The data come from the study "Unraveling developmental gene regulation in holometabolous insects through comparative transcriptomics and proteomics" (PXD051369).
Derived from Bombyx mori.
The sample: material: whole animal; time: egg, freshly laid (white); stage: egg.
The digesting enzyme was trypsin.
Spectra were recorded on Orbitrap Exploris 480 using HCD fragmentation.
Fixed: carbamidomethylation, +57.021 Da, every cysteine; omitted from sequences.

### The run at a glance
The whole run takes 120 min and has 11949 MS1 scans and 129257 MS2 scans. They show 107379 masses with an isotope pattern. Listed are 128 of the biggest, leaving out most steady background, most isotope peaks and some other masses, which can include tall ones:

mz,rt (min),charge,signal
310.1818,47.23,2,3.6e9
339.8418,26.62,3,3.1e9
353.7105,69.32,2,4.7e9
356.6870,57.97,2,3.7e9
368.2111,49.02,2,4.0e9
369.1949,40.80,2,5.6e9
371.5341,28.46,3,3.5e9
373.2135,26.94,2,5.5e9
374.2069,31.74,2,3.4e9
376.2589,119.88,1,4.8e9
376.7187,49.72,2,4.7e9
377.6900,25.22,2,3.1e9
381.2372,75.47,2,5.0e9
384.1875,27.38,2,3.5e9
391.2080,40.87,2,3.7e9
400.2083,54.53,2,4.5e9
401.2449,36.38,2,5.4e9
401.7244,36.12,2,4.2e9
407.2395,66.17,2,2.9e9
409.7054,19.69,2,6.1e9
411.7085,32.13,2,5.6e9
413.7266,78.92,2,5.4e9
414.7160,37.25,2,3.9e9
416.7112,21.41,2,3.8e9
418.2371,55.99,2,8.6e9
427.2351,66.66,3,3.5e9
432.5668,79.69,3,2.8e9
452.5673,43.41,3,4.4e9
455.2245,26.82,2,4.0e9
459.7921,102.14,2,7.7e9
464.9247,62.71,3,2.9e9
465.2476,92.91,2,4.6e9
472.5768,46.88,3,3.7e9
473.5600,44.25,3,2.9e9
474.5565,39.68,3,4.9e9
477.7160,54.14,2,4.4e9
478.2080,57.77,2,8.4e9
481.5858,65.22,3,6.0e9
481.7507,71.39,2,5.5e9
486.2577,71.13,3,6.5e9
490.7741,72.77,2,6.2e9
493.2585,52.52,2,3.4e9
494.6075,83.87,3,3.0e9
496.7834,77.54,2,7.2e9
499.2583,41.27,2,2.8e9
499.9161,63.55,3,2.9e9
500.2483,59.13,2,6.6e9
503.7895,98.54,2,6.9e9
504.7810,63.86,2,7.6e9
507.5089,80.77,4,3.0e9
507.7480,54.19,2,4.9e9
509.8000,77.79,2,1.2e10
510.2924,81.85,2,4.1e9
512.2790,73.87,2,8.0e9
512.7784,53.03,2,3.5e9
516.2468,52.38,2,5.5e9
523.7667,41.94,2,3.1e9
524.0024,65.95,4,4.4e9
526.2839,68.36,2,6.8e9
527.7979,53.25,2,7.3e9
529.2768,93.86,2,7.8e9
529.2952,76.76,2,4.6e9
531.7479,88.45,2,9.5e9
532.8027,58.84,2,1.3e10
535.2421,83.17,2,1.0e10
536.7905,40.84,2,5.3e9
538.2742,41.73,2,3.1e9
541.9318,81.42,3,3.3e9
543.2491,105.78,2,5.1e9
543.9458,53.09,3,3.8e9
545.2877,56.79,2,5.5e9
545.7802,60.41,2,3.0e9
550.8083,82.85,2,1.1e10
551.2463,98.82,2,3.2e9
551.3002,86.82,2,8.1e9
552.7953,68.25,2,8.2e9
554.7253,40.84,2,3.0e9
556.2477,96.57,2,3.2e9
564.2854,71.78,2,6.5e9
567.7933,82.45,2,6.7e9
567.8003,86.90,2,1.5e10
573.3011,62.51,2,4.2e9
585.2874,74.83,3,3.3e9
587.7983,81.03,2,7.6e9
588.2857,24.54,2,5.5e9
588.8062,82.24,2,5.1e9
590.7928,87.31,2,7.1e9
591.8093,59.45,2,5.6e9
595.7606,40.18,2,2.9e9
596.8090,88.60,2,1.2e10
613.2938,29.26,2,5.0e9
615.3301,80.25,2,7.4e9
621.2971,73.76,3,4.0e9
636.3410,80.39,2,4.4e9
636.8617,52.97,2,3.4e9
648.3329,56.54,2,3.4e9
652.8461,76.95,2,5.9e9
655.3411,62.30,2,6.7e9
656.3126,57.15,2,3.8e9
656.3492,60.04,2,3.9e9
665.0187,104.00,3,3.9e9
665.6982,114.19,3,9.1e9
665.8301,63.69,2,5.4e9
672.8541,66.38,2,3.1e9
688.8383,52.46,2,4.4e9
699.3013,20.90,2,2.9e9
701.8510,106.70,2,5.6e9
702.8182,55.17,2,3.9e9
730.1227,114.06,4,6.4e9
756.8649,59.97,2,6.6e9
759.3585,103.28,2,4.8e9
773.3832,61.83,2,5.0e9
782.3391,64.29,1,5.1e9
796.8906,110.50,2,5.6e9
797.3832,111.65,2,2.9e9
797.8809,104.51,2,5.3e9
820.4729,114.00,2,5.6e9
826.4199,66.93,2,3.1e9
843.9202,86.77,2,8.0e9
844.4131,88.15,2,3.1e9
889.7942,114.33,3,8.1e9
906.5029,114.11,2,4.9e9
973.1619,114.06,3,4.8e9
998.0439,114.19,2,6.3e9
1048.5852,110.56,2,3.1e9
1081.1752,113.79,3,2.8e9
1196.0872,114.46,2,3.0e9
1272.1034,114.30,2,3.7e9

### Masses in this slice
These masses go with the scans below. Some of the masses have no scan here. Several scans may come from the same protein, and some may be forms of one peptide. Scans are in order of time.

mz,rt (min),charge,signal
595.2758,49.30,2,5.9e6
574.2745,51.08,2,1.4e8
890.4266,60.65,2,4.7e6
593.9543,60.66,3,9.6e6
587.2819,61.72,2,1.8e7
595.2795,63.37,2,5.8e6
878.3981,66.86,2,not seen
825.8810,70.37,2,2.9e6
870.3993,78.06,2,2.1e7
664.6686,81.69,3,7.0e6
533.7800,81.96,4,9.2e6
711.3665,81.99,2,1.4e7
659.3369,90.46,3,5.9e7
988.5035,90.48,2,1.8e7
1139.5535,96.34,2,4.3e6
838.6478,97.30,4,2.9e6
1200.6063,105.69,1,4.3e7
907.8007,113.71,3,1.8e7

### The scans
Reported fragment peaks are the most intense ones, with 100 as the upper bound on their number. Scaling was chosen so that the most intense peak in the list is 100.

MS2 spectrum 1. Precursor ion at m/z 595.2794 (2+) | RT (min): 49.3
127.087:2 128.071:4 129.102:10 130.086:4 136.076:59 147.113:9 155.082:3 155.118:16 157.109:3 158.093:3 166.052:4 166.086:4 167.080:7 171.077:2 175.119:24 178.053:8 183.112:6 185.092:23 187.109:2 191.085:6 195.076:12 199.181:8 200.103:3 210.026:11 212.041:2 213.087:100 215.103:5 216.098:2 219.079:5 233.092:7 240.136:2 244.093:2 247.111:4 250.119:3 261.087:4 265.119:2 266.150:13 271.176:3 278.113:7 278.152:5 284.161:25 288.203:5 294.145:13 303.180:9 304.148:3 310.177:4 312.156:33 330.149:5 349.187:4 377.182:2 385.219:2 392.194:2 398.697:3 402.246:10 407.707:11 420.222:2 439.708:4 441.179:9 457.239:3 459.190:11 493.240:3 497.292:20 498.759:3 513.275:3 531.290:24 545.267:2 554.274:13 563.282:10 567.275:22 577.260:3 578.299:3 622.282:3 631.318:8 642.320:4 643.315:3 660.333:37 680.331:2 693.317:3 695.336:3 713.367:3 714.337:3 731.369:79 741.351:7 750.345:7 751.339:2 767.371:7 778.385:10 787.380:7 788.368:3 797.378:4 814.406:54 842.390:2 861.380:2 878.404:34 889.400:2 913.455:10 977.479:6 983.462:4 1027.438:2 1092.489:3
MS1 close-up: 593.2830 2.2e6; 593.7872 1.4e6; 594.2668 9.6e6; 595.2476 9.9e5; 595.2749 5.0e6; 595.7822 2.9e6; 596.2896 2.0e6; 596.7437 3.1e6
Marked peaks: y1 +R (175.119), y2 +L (288.203), y3 +N (402.246), y4 +E (531.290), y5 +E (660.333), y6 +A (731.369), y7 +M[Oxidation] (878.404), y7^2 (439.708), y8 +V (977.479), b2 +[Delta:H(2)C(2)]-EG (213.087), b3 +V (312.156), b4 +M[Oxidation] (459.190), y1-H2O (157.109), y1-NH3 (158.093), y2-NH3 (271.176), y3-NH3 (385.219), y4-H2O (513.275), y5-H2O (642.320), y6-NH3 (714.337), y7-CH4SO (814.406), y7-NH3 (861.380), y7-CH4SO^2 (407.707), b2-H2O (195.076), b3-H2O (294.145), b4-H2O (441.179), a1 (128.071), a2 (185.092), a3 (284.161), prec-CH4SO^2 (563.282), internal M[Oxidation]A-CO (191.085), internal EN-CO (216.098), internal M[Oxidation]A (219.079), internal EN (244.093), internal VM[Oxidation] (247.111)
Top hit: [Delta:H(2)C(2)]-EGVM[Oxidation]AEENLR (prob. 80%)
Source protein: Translation elongation factor 2 (tef2, Q1HPK6), if the peptide is right

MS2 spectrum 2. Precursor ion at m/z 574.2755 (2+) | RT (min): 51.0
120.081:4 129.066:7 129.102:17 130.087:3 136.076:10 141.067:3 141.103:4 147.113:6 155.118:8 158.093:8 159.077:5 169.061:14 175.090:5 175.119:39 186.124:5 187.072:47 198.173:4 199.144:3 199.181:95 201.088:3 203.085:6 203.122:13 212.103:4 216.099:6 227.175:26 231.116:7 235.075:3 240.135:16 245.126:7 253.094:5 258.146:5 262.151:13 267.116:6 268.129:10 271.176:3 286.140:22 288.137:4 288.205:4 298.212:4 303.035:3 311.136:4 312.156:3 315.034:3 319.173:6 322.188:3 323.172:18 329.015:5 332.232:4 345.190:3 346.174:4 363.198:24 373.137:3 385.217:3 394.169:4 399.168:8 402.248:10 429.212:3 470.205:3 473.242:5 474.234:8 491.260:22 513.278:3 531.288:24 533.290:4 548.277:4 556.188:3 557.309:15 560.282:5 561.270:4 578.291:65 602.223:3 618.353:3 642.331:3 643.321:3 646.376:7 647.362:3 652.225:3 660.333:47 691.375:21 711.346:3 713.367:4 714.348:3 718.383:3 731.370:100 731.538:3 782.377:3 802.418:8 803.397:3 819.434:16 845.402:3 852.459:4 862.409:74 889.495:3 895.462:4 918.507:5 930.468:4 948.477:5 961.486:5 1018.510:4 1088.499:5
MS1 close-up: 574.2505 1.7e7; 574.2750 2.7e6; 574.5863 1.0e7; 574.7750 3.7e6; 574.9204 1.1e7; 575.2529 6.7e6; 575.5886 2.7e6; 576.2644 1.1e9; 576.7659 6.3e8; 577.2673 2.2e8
Marked peaks: y1 +R (175.119), y2 +L (288.205), y3 +N (402.248), y4 +E (531.288), y5 +E (660.333), y6 +A (731.370), y7 +M (862.409), y8 +V (961.486), y9 +G (1018.510), b2 +EG (187.072), b3 +V (286.140), y1-NH3 (158.093), y2-NH3 (271.176), y3-NH3 (385.217), y4-H2O (513.278), y6-H2O (713.367), y6-NH3 (714.348), b2-H2O (169.061), b3-H2O (268.129), b4-H2O (399.168), b5-H2O (470.205), a2 (159.077), a3 (258.146), internal MA-CO (175.090), internal AE (201.088), internal MA (203.085), internal VM-CO (203.122), internal VM (231.116), internal GVM (288.137), internal EEN (373.137)
Top hit: EGVMAEENLR (prob. 99%)
Source protein: Translation elongation factor 2 (tef2, Q1HPK6)

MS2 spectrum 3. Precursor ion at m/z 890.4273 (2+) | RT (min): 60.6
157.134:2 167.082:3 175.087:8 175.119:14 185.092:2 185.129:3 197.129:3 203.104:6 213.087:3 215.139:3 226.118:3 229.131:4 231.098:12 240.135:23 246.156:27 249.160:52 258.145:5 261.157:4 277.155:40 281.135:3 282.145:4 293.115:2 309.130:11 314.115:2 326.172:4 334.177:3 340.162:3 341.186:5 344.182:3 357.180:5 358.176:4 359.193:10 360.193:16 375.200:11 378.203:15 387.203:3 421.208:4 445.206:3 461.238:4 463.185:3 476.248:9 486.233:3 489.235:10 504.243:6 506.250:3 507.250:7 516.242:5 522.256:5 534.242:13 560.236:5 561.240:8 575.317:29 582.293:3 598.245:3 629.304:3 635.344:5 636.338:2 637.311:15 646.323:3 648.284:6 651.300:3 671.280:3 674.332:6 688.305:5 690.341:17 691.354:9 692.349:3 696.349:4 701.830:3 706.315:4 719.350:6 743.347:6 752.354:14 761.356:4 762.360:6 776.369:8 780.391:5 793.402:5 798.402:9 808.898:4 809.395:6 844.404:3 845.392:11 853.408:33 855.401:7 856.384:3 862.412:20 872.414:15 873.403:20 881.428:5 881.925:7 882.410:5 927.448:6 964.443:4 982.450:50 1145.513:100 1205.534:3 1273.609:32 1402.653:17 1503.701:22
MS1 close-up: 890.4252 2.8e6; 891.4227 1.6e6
Marked peaks: y1 +R (175.119), y2 +A (246.156), y3 +E (375.200), y4 +T (476.248), y5 +V (575.317), y6 +D (690.341), y7 +Y (853.408), y8 +E (982.450), y9 +Y (1145.513), y10 +K (1273.609), y10^2 (637.311), y11 +E (1402.653), y11^2 (701.830), y12 +T (1503.701), y12^2 (752.354), y13^2 +L (808.898), b2 +YL (277.155), b3 +T (378.203), b4 +E (507.250), b5 +K (635.344), b6 +Y (798.402), b7 +E (927.448), b9 +YD (1205.534), y2-NH3 (229.131), y3-NH3 (358.176), y8-H2O (964.443), y12-H2O^2 (743.347), b3-H2O (360.193), b4-H2O (489.235), b6-H2O (780.391), a2 (249.160), prec-H2O^2 (881.428), internal LT-H2O (197.129), internal TE-CO (203.104), internal TE-H2O (213.087), internal LT (215.139), internal TE (231.098), internal EK-H2O (240.135), internal EK (258.145), internal YE (293.115), internal LTE-H2O (326.172), internal LTE (344.182), internal TEK (359.193), internal EKY (421.208), internal TEKY (522.256), y13^2 M+1 (809.395), prec-H2O^2 M+1 (881.925)
Top hit: YLTEKYEYDVTEAR (prob. 99%)
Source protein: Translation elongation factor 2 (tef2, Q1HPK6)

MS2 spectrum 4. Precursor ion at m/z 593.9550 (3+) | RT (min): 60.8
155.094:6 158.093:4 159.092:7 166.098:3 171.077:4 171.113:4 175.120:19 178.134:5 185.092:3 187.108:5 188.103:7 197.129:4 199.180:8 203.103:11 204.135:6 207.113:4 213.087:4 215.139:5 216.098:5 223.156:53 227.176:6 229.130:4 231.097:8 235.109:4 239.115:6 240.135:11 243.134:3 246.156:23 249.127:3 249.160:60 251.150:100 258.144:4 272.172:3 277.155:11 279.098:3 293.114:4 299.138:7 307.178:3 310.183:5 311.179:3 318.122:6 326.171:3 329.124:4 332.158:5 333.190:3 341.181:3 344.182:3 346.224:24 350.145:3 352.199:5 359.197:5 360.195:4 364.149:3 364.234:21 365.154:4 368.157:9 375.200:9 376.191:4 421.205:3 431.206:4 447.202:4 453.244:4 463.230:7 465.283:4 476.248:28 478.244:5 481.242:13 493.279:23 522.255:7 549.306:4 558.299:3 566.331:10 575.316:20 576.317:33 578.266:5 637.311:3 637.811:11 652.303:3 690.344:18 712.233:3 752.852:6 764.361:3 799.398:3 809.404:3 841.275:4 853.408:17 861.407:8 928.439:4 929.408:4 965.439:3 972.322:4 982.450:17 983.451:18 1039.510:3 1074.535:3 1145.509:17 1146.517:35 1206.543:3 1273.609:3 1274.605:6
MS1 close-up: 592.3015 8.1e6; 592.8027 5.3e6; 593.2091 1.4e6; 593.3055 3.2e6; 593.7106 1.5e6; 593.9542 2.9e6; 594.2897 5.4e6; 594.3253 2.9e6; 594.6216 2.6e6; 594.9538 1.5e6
Same neutral mass as scan 3, at another charge and at about the same time. The peaks in common include scan 3's y4, y5, y6, y7, y8, y9, y10 and y10^2.
Marked peaks: y1 +R (175.120), y2 +A (246.156), y3 +E (375.200), y3^2 (188.103), y4 +T (476.248), y5 +V (575.316), y6 +D (690.344), y7 +Y (853.408), y8 +E (982.450), y9 +Y (1145.509), y10 +K (1273.609), y10^2 (637.311), b2 +YL (277.155), y1-NH3 (158.093), y2-NH3 (229.130), b3-H2O (360.195), a2 (249.160), internal LTE-H2O (326.171), internal LTE (344.182), internal TEKY (522.255), y8 M+1 (983.451)
Top hit: YLTEKYEYDVTEAR (prob. 99%)
Source protein: Translation elongation factor 2 (tef2, Q1HPK6)

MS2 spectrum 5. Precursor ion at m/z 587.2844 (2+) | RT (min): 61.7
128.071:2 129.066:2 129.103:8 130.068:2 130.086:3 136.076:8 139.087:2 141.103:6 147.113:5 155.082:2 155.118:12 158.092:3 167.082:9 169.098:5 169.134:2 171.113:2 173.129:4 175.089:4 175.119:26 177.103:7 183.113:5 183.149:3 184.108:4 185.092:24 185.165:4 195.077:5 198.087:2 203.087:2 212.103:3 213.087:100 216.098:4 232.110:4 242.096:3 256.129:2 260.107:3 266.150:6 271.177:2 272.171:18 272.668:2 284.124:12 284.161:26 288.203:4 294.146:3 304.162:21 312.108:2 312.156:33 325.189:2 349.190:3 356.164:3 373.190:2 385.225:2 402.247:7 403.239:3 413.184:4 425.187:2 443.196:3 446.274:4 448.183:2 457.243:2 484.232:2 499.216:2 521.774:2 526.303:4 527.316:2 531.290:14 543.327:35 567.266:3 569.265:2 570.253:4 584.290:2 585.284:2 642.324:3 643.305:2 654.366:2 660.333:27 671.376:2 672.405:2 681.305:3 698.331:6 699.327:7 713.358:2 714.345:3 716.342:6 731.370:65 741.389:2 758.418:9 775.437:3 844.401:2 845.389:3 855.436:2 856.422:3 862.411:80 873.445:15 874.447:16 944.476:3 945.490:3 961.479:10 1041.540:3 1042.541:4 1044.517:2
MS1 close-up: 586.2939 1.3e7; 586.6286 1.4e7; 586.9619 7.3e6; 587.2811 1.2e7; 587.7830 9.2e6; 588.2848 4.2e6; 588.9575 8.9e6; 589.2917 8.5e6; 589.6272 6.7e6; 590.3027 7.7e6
Compared with scan 2, this peptide measures about 26.02 Da heavier. Recurring here: scan 2's y1, y2, y3, y4, y5, y6, y7 and y8. Shifted by that mass: that scan's b2 to 213.087, b3 to 312.156.
Marked peaks: y1 +R (175.119), y2 +L (288.203), y3 +N (402.247), y4 +E (531.290), y5 +E (660.333), y6 +A (731.370), y7 +M (862.411), y8 +V (961.479), b2 +[Delta:H(2)C(2)]-EG (213.087), b3 +V (312.156), b4 +M (443.196), y1-NH3 (158.092), y2-NH3 (271.177), y5-H2O (642.324), y5-NH3 (643.305), y6-H2O (713.358), y6-NH3 (714.345), y7-H2O (844.401), y7-NH3 (845.389), b2-H2O (195.077), b3-H2O (294.146), b4-H2O (425.187), a1 (128.071), a2 (185.092), a3 (284.161), internal MA-CO (175.089), internal MA (203.087)
Top hit: [Delta:H(2)C(2)]-EGVMAEENLR (prob. 75%)
Source protein: Translation elongation factor 2 (tef2, Q1HPK6), if the peptide is right

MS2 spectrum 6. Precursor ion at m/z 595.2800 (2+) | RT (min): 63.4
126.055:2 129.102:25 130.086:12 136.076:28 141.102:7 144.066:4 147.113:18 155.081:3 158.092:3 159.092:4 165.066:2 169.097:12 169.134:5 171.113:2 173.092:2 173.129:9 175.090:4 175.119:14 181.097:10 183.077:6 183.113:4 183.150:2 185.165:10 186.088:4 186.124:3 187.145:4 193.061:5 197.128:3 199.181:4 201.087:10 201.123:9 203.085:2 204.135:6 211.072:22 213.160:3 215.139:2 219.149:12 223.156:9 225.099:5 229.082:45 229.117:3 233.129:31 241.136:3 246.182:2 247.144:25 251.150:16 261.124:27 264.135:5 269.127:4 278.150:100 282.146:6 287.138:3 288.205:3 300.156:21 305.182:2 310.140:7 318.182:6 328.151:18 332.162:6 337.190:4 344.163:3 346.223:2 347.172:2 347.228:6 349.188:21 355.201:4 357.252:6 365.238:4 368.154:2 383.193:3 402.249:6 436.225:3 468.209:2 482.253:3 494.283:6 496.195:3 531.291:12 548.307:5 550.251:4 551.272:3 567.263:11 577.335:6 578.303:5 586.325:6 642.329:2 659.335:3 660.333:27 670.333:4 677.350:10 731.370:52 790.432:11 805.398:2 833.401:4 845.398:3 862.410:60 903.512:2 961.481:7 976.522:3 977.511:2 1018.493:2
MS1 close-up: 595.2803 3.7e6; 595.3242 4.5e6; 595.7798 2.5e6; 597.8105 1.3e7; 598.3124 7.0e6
Relative to scan 2, the neutral mass is about 42.01 Da heavier. Recurring here: that scan's y2, y3, y4, y5, y6, y7, y8 and y9. Moved by the same mass: that scan's b2 to 229.082, b3 to 328.151.
Marked peaks: y1 +R (175.119), y2 +L (288.205), y3 +N (402.249), y4 +E (531.291), y5 +E (660.333), y6 +A (731.370), y7 +M (862.410), y8 +V (961.481), y9 +G (1018.493), b2 +[Acetyl]-EG (229.082), b3 +V (328.151), y1-NH3 (158.092), b2-H2O (211.072), b3-H2O (310.140), a1 (144.066), a2 (201.087), a3 (300.156)
Top hit: [Acetyl]-EGVMAEENLR (prob. 85%)
Source protein: Translation elongation factor 2 (tef2, Q1HPK6)

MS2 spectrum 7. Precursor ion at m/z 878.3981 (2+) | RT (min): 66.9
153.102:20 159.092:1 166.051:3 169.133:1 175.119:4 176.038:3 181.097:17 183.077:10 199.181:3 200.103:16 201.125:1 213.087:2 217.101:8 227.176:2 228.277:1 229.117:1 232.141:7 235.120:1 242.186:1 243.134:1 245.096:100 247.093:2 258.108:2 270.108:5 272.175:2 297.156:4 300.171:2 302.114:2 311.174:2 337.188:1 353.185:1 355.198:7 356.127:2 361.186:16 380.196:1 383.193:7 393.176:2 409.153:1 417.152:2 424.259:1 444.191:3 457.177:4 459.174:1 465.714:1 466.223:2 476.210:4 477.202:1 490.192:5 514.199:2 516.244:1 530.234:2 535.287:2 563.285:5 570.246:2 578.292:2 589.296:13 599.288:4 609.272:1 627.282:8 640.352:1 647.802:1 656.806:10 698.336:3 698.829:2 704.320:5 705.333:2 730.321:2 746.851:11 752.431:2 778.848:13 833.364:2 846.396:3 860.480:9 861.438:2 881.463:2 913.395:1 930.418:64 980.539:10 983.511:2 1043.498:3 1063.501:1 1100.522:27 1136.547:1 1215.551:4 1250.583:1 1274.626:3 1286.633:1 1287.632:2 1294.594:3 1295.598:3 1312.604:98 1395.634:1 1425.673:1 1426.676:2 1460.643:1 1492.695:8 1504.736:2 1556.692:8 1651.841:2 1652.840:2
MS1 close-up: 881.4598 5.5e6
Marked peaks: y1 +R (175.119), y2 +G (232.141), y3 +E (361.186), y4 +D (476.210), y5 +I (589.296), y6 +D (704.320), y7 +E (833.364), y8 +P (930.418), y8^2 (465.714), y9 +L (1043.498), y10 +G (1100.522), y11 +D (1215.551), y12 +P (1312.604), y12^2 (656.806), y13^2 +M[Oxidation] (730.321), y14 +P (1556.692), y14^2 (778.848), b2 +AQ (200.103), b3 +P (297.156), b4 +M[Oxidation] (444.191), y8-NH3 (913.395), y12-H2O (1294.594), y12-H2O^2 (647.802), y13-CH4SO (1395.634), y14-CH4SO (1492.695), y14-CH4SO^2 (746.851), b2-NH3 (183.077), b4-CH4SO (380.196), prec-CH4SO^2 (846.396), internal DI-CO (201.125), internal PD (213.087), internal PM[Oxidation]-CO (217.101), internal DI (229.117), internal PM[Oxidation] (245.096), internal PDG (270.108), internal PDGL (383.193), internal PM[Oxidation]PD (457.177), internal PM[Oxidation]PDG (514.199), internal PEDID (570.246), internal PM[Oxidation]PDGL (627.282), y12-H2O M+1 (1295.598)
Top hit: AQPM[Oxidation]PDGLPEDIDEGR (prob. 99%)
Source protein: Translation elongation factor 2 (tef2, Q1HPK6)

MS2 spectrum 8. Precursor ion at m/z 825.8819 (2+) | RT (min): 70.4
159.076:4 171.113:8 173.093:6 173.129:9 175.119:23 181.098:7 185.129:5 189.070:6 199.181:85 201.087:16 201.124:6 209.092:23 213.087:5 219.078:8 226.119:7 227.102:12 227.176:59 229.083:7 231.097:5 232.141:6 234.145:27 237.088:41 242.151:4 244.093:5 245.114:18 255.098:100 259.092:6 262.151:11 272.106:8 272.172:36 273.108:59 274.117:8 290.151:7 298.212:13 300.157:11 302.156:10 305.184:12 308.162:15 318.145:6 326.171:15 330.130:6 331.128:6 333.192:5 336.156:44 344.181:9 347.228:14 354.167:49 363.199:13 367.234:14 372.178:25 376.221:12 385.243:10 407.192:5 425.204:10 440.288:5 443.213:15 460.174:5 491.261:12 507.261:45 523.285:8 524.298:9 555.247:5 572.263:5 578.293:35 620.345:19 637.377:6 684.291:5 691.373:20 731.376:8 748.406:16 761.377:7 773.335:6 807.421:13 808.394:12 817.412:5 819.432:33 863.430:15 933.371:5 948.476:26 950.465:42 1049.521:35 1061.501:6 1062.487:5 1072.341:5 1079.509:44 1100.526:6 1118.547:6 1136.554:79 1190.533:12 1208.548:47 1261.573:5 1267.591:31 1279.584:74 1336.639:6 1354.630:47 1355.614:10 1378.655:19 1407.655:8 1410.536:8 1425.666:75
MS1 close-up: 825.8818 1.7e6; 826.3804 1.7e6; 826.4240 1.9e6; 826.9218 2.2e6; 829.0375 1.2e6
Marked peaks: y2 +SK (234.145), y3 +L (347.228), y4 +C (507.261), y5 +L (620.345), y6 +Q (748.406), y7 +D (863.430), y8 +S (950.465), y9 +E (1079.509), y10 +E (1208.548), y11 +A (1279.584), y12 +V (1378.655), b2 +[Acetyl]-ET (273.108), b3 +V (372.178), b4 +A (443.213), b5 +E (572.263), y6-NH3 (731.376), y9-H2O (1061.501), y9-NH3 (1062.487), y10-H2O (1190.533), y11-H2O (1261.573), b2-H2O (255.098), b3-H2O (354.167), b4-H2O (425.204), a2 (245.114), a3 (344.181), internal VAE (300.157), internal AEE (330.130), internal SDQ (331.128)
Top hit: [Acetyl]-ETVAEESDQLCLSK (prob. 85%)
Source protein: Translation elongation factor 2 (tef2, Q1HPK6)

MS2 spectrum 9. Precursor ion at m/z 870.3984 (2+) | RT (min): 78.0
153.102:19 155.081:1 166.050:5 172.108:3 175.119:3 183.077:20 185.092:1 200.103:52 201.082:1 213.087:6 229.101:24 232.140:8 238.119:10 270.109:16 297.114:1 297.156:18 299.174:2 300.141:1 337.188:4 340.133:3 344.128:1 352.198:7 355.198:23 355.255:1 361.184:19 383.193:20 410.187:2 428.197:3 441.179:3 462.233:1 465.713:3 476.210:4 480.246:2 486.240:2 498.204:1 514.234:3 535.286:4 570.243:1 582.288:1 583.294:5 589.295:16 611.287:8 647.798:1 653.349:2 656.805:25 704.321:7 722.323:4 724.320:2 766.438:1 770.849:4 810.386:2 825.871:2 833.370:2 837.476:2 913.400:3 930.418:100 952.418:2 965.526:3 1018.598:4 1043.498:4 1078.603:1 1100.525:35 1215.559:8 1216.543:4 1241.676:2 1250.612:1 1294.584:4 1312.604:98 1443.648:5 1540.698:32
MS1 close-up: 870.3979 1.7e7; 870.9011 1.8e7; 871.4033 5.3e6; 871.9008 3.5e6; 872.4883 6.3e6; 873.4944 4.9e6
Relative to scan 7, the neutral mass is about 16.00 Da lighter. Recurring here: that scan's y7, y8, y8^2, y9, y10, y11, y12 and y12^2. Moved by the same mass, divided by the ion's charge: that scan's b4 to 428.197, y13^2 to 722.323, y14 to 1540.698, y14^2 to 770.849.
Marked peaks: y1 +R (175.119), y2 +G (232.140), y3 +E (361.184), y4 +D (476.210), y5 +I (589.295), y6 +D (704.321), y7 +E (833.370), y8 +P (930.418), y8^2 (465.713), y9 +L (1043.498), y10 +G (1100.525), y11 +D (1215.559), y12 +P (1312.604), y12^2 (656.805), y13 +M (1443.648), y13^2 (722.323), y14 +P (1540.698), y14^2 (770.849), b2 +AQ (200.103), b3 +P (297.156), b4 +M (428.197), b8 (810.386), y8-NH3 (913.400), y12-H2O (1294.584), y12-H2O^2 (647.798), y15-H2O^2 (825.871), b2-NH3 (183.077), b4-H2O (410.187), a2 (172.108), internal PD-CO (185.092), internal PD (213.087), internal PM (229.101), internal PDG (270.109), internal MPD (344.128), internal PDGL (383.193), internal PMPD (441.179), internal PDGLP (480.246), internal PMPDG (498.204), internal PEDID (570.243), internal PMPDGL (611.287)
Top hit: AQPMPDGLPEDIDEGR (prob. 99%)
Source protein: Translation elongation factor 2 (tef2, Q1HPK6)

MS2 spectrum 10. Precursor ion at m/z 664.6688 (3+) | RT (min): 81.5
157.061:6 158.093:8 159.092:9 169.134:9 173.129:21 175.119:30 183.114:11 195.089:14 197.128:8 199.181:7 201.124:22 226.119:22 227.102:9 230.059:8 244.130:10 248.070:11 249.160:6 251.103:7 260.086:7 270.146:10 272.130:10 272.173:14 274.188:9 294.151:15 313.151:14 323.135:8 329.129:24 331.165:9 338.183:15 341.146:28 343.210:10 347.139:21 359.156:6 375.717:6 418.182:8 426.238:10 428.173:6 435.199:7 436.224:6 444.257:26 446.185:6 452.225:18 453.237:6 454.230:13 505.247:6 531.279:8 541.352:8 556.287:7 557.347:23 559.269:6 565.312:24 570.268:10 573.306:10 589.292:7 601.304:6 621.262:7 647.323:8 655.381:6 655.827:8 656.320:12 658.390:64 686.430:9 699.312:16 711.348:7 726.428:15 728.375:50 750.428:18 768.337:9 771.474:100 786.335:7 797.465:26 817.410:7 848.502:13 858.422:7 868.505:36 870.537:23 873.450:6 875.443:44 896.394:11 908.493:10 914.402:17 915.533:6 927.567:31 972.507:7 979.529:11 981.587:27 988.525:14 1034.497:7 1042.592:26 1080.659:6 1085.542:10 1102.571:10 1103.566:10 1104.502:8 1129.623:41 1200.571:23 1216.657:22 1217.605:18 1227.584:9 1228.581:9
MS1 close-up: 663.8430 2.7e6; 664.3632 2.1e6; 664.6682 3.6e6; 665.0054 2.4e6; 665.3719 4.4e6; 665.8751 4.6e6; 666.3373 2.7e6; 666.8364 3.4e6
Marked peaks: y6 (750.428), y6^2 (375.717), y7^2 +T (426.238), y8 +G (908.493), y9 +A (979.529), b2 +GH (195.089), b3 +V (294.151), b5 +FE (570.268), b6 +E (699.312), b7 +S (786.335), b8 +Q (914.402), y6-CH4SO (686.430), y9-CH4SO (915.533), b7-H2O (768.337), b8-H2O (896.394)
Top hit: GHVFEESQVAGTPM[Oxidation]FIVK (prob. 90%)
Source protein: Translation elongation factor 2 (tef2, Q1HPK6)
Looks chimeric with: LSSDGVLTITAPR (2+), giving y1 (175.119), b2 (201.124), y2 (272.173), y3 (343.210), y4 (444.257), y6 (658.390), y7 (771.474), y8 (870.537), y9 (927.567), y10 (1042.592), y11 (1129.623), y12 (1216.657)

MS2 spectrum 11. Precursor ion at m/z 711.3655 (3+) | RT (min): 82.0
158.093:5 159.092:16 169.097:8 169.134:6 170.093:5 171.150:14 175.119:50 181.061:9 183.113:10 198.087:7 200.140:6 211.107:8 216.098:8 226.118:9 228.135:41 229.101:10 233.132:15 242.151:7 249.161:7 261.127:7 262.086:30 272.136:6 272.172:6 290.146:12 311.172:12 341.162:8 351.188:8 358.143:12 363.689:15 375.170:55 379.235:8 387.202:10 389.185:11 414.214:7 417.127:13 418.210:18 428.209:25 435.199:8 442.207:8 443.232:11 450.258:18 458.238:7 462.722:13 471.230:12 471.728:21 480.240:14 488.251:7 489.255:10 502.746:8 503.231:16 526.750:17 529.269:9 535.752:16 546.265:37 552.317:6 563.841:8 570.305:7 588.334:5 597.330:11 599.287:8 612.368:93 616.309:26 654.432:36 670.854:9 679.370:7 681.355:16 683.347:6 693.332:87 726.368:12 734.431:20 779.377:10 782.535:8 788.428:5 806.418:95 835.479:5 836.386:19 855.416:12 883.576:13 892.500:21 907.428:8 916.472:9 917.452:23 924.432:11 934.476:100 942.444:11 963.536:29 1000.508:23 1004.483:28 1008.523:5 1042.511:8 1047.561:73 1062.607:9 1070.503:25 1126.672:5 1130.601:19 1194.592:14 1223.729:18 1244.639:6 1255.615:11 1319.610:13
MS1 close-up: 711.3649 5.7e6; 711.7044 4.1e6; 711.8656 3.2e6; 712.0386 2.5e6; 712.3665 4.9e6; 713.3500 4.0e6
Marked peaks: y6 (734.431), y7 +T (835.479), y8 +G (892.500), y9 +A (963.536), y10 +V (1062.607), b3 +RGH (351.188), b4 +V (450.258), b5 +F (597.330), b6 +E (726.368), b6^2 (363.689), b7 +E (855.416), b7^2 (428.209), b8 +S (942.444), b8^2 (471.728), b9 +Q (1070.503), b9^2 (535.752), b8-H2O (924.432), b8-H2O^2 (462.722), b9-H2O^2 (526.750), a9 (1042.511)
Top hit: RGHVFEESQVAGTPMFIVK (prob. 90%)
Source protein: Translation elongation factor 2 (tef2, Q1HPK6)
Looks chimeric with: INM[Oxidation]LQLFQQDR (2+), giving y1 (175.119), b2 (228.135), y2 (290.146), b3 (375.170), y4 (546.265), y5 (693.332), y6 (806.418), y7 (934.476), y8 (1047.561), y9 (1194.592)

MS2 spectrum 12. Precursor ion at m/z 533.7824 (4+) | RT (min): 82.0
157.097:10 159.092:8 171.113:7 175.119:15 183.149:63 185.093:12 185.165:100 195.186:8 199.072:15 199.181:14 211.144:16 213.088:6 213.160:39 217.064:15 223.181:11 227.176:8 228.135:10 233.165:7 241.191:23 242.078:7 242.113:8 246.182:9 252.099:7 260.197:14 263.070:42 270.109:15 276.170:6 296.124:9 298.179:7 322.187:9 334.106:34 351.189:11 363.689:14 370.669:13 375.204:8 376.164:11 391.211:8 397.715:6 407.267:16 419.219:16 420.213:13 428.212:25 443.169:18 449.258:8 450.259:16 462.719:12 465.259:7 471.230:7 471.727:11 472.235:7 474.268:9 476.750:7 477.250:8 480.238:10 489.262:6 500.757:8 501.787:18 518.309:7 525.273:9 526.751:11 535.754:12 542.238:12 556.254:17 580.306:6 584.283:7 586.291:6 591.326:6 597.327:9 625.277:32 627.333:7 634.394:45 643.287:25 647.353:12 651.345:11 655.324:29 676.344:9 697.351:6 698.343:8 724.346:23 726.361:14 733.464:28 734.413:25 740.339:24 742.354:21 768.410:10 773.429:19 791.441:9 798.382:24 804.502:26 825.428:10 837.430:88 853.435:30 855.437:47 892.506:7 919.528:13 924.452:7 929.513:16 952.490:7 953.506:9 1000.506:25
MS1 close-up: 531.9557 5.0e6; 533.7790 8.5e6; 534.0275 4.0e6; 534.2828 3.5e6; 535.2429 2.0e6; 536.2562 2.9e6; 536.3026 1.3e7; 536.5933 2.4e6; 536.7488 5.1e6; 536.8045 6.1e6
The same neutral mass as scan 11, in a different charge state and at about the same time. Recurring here: scan 11's b4, b5, b6, b6^2, b7^2, b8^2, b9^2 and y8.
Marked peaks: y2 +VK (246.182), y8 (892.506), b3 +RGH (351.189), b4 +V (450.259), b5 +F (597.327), b6 +E (726.361), b6^2 (363.689), b7^2 +E (428.212), b8^2 +S (471.727), b9^2 +Q (535.754), b5-NH3 (580.306), b8-H2O^2 (462.719), b9-H2O^2 (526.751)
Top hit: RGHVFEESQVAGTPMFIVK (prob. 90%)
Source protein: Translation elongation factor 2 (tef2, Q1HPK6)

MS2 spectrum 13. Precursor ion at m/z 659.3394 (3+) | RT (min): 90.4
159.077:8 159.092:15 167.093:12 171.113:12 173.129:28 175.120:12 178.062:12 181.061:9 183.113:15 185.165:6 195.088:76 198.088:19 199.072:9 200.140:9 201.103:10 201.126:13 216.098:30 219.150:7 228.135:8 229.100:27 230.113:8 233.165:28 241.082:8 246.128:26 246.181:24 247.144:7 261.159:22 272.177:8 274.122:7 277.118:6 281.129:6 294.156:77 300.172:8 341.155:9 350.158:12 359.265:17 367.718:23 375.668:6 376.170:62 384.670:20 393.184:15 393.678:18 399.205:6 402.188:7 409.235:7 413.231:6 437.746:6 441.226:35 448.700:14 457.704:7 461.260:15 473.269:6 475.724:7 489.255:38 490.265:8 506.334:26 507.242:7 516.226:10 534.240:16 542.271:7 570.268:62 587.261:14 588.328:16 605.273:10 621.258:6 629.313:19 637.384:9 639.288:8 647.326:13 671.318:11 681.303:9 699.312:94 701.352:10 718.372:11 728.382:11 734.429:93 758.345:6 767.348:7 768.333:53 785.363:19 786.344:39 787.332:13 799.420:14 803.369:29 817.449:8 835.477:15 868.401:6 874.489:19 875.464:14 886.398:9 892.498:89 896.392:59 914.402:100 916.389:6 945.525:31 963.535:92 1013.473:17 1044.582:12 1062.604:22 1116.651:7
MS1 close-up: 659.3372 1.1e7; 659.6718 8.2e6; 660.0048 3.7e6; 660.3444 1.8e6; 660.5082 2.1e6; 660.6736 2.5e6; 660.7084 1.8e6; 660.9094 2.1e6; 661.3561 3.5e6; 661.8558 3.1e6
Compared with scan 10, the neutral mass is about 15.99 Da lighter. Shared peaks include that scan's b2, b3, b5, b6, b7 and b8. Moved by the same mass, divided by the ion's charge: that scan's y6 to 734.429, y6^2 to 367.718, y8 to 892.498, y9 to 963.535.
Marked peaks: y2 +VK (246.181), y3 +I (359.265), y4 +F (506.334), y6 +PM (734.429), y6^2 (367.718), y7 +T (835.477), y8 +G (892.498), y9 +A (963.535), y10 +V (1062.604), b2 +GH (195.088), b3 +V (294.156), b4 +F (441.226), b5 +E (570.268), b6 +E (699.312), b6^2 (350.158), b7 +S (786.344), b7^2 (393.678), b8 +Q (914.402), b8^2 (457.704), b9 +V (1013.473), b9^2 (507.242), y7-H2O^2 (409.235), y8-H2O (874.489), y8-NH3 (875.464), y8-H2O^2 (437.746), y9-H2O (945.525), y9-H2O^2 (473.269), b6-H2O (681.303), b6-H2O^2 (341.155), b7-H2O (768.333), b7-H2O^2 (384.670), b8-H2O (896.392), b8-H2O^2 (448.700), b10-NH3^2 (534.240), a2 (167.093), a4 (413.231), a5 (542.271), a6 (671.318), a7 (758.345), internal GT (159.077), internal VA (171.113), internal SQ-H2O (198.088), internal QV-CO (200.140), internal SQ (216.098), internal VF-CO (219.150), internal QV (228.135), internal PM (229.100), internal AGT (230.113), internal FI-CO (233.165), internal VF (247.144), internal FI (261.159), internal FE (277.118), internal PMF (376.170), internal PMFI (489.255)
Top hit: GHVFEESQVAGTPMFIVK (prob. 99%)
Source protein: Translation elongation factor 2 (tef2, Q1HPK6)

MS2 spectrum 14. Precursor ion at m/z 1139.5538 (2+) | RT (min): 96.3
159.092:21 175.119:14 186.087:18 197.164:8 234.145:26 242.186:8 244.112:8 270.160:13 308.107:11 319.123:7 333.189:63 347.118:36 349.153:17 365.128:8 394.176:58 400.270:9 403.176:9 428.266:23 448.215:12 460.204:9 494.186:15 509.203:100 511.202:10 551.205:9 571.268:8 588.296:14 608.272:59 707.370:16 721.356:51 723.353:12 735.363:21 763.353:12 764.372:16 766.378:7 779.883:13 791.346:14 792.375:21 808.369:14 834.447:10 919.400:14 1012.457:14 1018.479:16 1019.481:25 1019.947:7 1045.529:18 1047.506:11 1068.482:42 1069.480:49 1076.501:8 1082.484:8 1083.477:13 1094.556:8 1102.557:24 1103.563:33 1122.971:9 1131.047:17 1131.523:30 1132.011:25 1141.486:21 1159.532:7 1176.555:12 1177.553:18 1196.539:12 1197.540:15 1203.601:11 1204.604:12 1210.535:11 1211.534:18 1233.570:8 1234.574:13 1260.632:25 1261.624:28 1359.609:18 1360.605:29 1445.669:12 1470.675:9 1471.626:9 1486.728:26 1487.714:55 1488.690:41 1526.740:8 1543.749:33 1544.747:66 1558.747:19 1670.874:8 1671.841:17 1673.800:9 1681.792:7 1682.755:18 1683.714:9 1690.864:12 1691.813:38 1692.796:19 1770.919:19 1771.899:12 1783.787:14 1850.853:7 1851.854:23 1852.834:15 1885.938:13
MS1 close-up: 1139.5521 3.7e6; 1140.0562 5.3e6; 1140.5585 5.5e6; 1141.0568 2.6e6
Marked peaks: y2 +SK (234.145), y3 +C (394.176), y4 +D (509.203), y5 +V (608.272), y6 +L (721.356), y7 +I (834.447), y9 +PN (1045.529), y10 +G (1102.557), y11 +T (1203.601), y12 +G (1260.632), y14 +PE (1486.728), y15 +G (1543.749), y17 +CF (1850.853), b2 +KI (242.186), b3 +W (428.266), b4 +C (588.296), b5 +F (735.363), b6 +G (792.375), b8 +PE (1018.479), b10 +GT (1176.555), b11 +G (1233.570), y15-NH3 (1526.740), y16-NH3 (1673.800), b4-NH3 (571.268), b10-NH3 (1159.532), a3 (400.270), a5 (707.370), prec-NH3^2 (1131.047), internal CFG (365.128), internal IWC (460.204), internal WCF (494.186), internal WCFG (551.205), imm. W (159.092), y11 M+1 (1204.604), y12 M+1 (1261.624)
Top hit: KIWCFGPEGTGPNILVDCSK (prob. 99%)
Source protein: Translation elongation factor 2 (tef2, Q1HPK6)

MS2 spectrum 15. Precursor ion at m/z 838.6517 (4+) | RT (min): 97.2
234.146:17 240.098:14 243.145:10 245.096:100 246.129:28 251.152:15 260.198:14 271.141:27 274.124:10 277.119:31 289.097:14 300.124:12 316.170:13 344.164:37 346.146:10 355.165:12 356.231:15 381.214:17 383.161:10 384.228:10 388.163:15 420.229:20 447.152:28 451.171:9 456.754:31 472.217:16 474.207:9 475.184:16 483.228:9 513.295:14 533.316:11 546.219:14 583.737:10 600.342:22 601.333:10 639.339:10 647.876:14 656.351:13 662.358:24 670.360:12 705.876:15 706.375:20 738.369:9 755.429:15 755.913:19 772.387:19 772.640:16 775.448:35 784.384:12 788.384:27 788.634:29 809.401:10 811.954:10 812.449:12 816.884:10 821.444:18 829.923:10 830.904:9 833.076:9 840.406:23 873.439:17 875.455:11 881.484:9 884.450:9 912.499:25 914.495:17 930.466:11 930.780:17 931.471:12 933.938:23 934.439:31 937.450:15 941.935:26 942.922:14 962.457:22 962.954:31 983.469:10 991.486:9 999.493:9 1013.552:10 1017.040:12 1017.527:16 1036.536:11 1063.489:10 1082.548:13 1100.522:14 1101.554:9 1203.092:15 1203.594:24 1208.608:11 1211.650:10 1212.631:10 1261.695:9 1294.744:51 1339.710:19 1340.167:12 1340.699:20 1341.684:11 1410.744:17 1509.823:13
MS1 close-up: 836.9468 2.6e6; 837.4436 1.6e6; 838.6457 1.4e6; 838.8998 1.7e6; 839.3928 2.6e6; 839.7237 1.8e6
Marked peaks: y2 +LK (260.198), y3 +C (420.229), y4 +I (533.316), y5 +E (662.358), y6 +L (775.448), y7 +H (912.499), y7^2 (456.754), y8^2 +L (513.295), y10 +GE (1211.650), y12 +GA (1339.710), y12^2 (670.360), y13 +A (1410.744), y13^2 (705.876), y14 +V (1509.823), y15^2 +I (811.954), y19^2 (1017.040), y22^2 +NEE (1203.092), b3 +SDP (300.124), b4 +M[Oxidation] (447.152), b5 +V (546.219), internal PM[Oxidation]V (344.164), y13^2 M+1 (706.375), y15^2 M+1 (812.449), y22^2 M+1 (1203.594)
Top hit: SDPM[Oxidation]VQCINEESGEHIVAGAGELHLEICLK (prob. 90%)
Source protein: Translation elongation factor 2 (tef2, Q1HPK6)
Looks chimeric with: AAGALPLAVTNVPEINK (2+), giving b4 (271.141), b5 (384.228), y5 (600.342), y8 (914.495), y12 (1294.744)

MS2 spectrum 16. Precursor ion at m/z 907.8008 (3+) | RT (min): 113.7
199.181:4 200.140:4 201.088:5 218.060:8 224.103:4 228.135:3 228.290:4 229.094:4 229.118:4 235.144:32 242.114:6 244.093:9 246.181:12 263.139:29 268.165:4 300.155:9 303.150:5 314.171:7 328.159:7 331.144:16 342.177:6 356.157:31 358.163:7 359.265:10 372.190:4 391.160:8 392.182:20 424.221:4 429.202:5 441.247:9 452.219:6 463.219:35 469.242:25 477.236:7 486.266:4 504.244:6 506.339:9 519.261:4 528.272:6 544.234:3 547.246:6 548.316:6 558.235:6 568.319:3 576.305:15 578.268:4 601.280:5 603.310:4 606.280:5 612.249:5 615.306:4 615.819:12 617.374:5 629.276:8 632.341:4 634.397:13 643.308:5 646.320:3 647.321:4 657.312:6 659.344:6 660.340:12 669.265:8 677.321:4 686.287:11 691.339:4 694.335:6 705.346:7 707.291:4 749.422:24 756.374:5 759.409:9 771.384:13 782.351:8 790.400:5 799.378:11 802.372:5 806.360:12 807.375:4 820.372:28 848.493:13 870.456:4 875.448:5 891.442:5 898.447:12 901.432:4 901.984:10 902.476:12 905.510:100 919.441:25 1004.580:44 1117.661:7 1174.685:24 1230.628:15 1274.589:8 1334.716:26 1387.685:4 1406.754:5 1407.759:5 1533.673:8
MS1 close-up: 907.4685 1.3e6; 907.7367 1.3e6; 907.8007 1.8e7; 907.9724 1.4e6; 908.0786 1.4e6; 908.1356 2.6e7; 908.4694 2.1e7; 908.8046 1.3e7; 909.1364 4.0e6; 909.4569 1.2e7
Marked peaks: y2 +VK (246.181), y3 +L (359.265), y4 +F (506.339), y5 +Q (634.397), y6 +D (749.422), y7 +V (848.493), y8 +G (905.510), y9 +V (1004.580), y10 +L (1117.661), y11 +G (1174.685), y12 +C (1334.716), y17^2 (901.984), b2 +YV (263.139), b3 +E (392.182), b4 +A (463.219), b5 +I (576.305), b6 +E (705.346), b7 +D (820.372), b8 +V (919.441), b12 (1274.589), b13 +I (1387.685), y5-NH3 (617.374), y12-NH3^2 (659.344), b7-H2O (802.372), b8-H2O (901.432), a2 (235.144), a8 (891.442), internal NI-CO (200.140), internal EA (201.088), internal CG (218.060), internal PSG-H2O (224.103), internal NI (228.135), internal VE (229.118), internal PSG (242.114), internal DQ (244.093), internal VEA (300.155), internal EAI (314.171), internal ICG (331.144), internal PSGN (356.157), internal IED (358.163), internal SGNI (372.190), internal DQF (391.160), internal AIED (429.202), internal PSGNI (469.242), internal DQFL (504.244), internal PSGNIC (629.276)
Top hit: YVEAIEDVPSGNICGLVGVDQFLVK (prob. 99%)
Source protein: Translation elongation factor 2 (tef2, Q1HPK6)

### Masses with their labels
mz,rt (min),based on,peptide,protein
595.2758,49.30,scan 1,[Delta:H(2)C(2)]-EGVM[Oxidation]AEENLR (uncertain),"tef2, if the peptide is right"
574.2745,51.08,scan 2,EGVMAEENLR,tef2
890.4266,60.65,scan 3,YLTEKYEYDVTEAR,tef2
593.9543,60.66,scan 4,YLTEKYEYDVTEAR,tef2
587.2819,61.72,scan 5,[Delta:H(2)C(2)]-EGVMAEENLR (uncertain),"tef2, if the peptide is right"
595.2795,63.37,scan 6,[Acetyl]-EGVMAEENLR,tef2
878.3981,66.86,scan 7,AQPM[Oxidation]PDGLPEDIDEGR,tef2
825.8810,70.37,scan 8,[Acetyl]-ETVAEESDQLCLSK,tef2
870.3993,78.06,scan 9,AQPMPDGLPEDIDEGR,tef2
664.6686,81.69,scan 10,GHVFEESQVAGTPM[Oxidation]FIVK,tef2
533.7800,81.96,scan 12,RGHVFEESQVAGTPMFIVK,tef2
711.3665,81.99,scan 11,RGHVFEESQVAGTPMFIVK,tef2
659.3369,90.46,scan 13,GHVFEESQVAGTPMFIVK,tef2
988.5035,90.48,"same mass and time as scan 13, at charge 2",GHVFEESQVAGTPMFIVK,tef2
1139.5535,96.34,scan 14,KIWCFGPEGTGPNILVDCSK,tef2
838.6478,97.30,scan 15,SDPM[Oxidation]VQCINEESGEHIVAGAGELHLEICLK,tef2
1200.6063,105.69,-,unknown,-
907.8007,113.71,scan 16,YVEAIEDVPSGNICGLVGVDQFLVK,tef2

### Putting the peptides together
- Scans 2, 3, 4, 6, 7, 8, 9, 10, 11, 12, 13, 14, 15 and 16: 9 peptides of Translation elongation factor 2 (tef2, Q1HPK6). These scans cover residues 443-467, 516-545, 567-580, 592-607, 620-653, 675-684 and 753-771 of its 844 residues. Scans 1 and 5 may belong here too.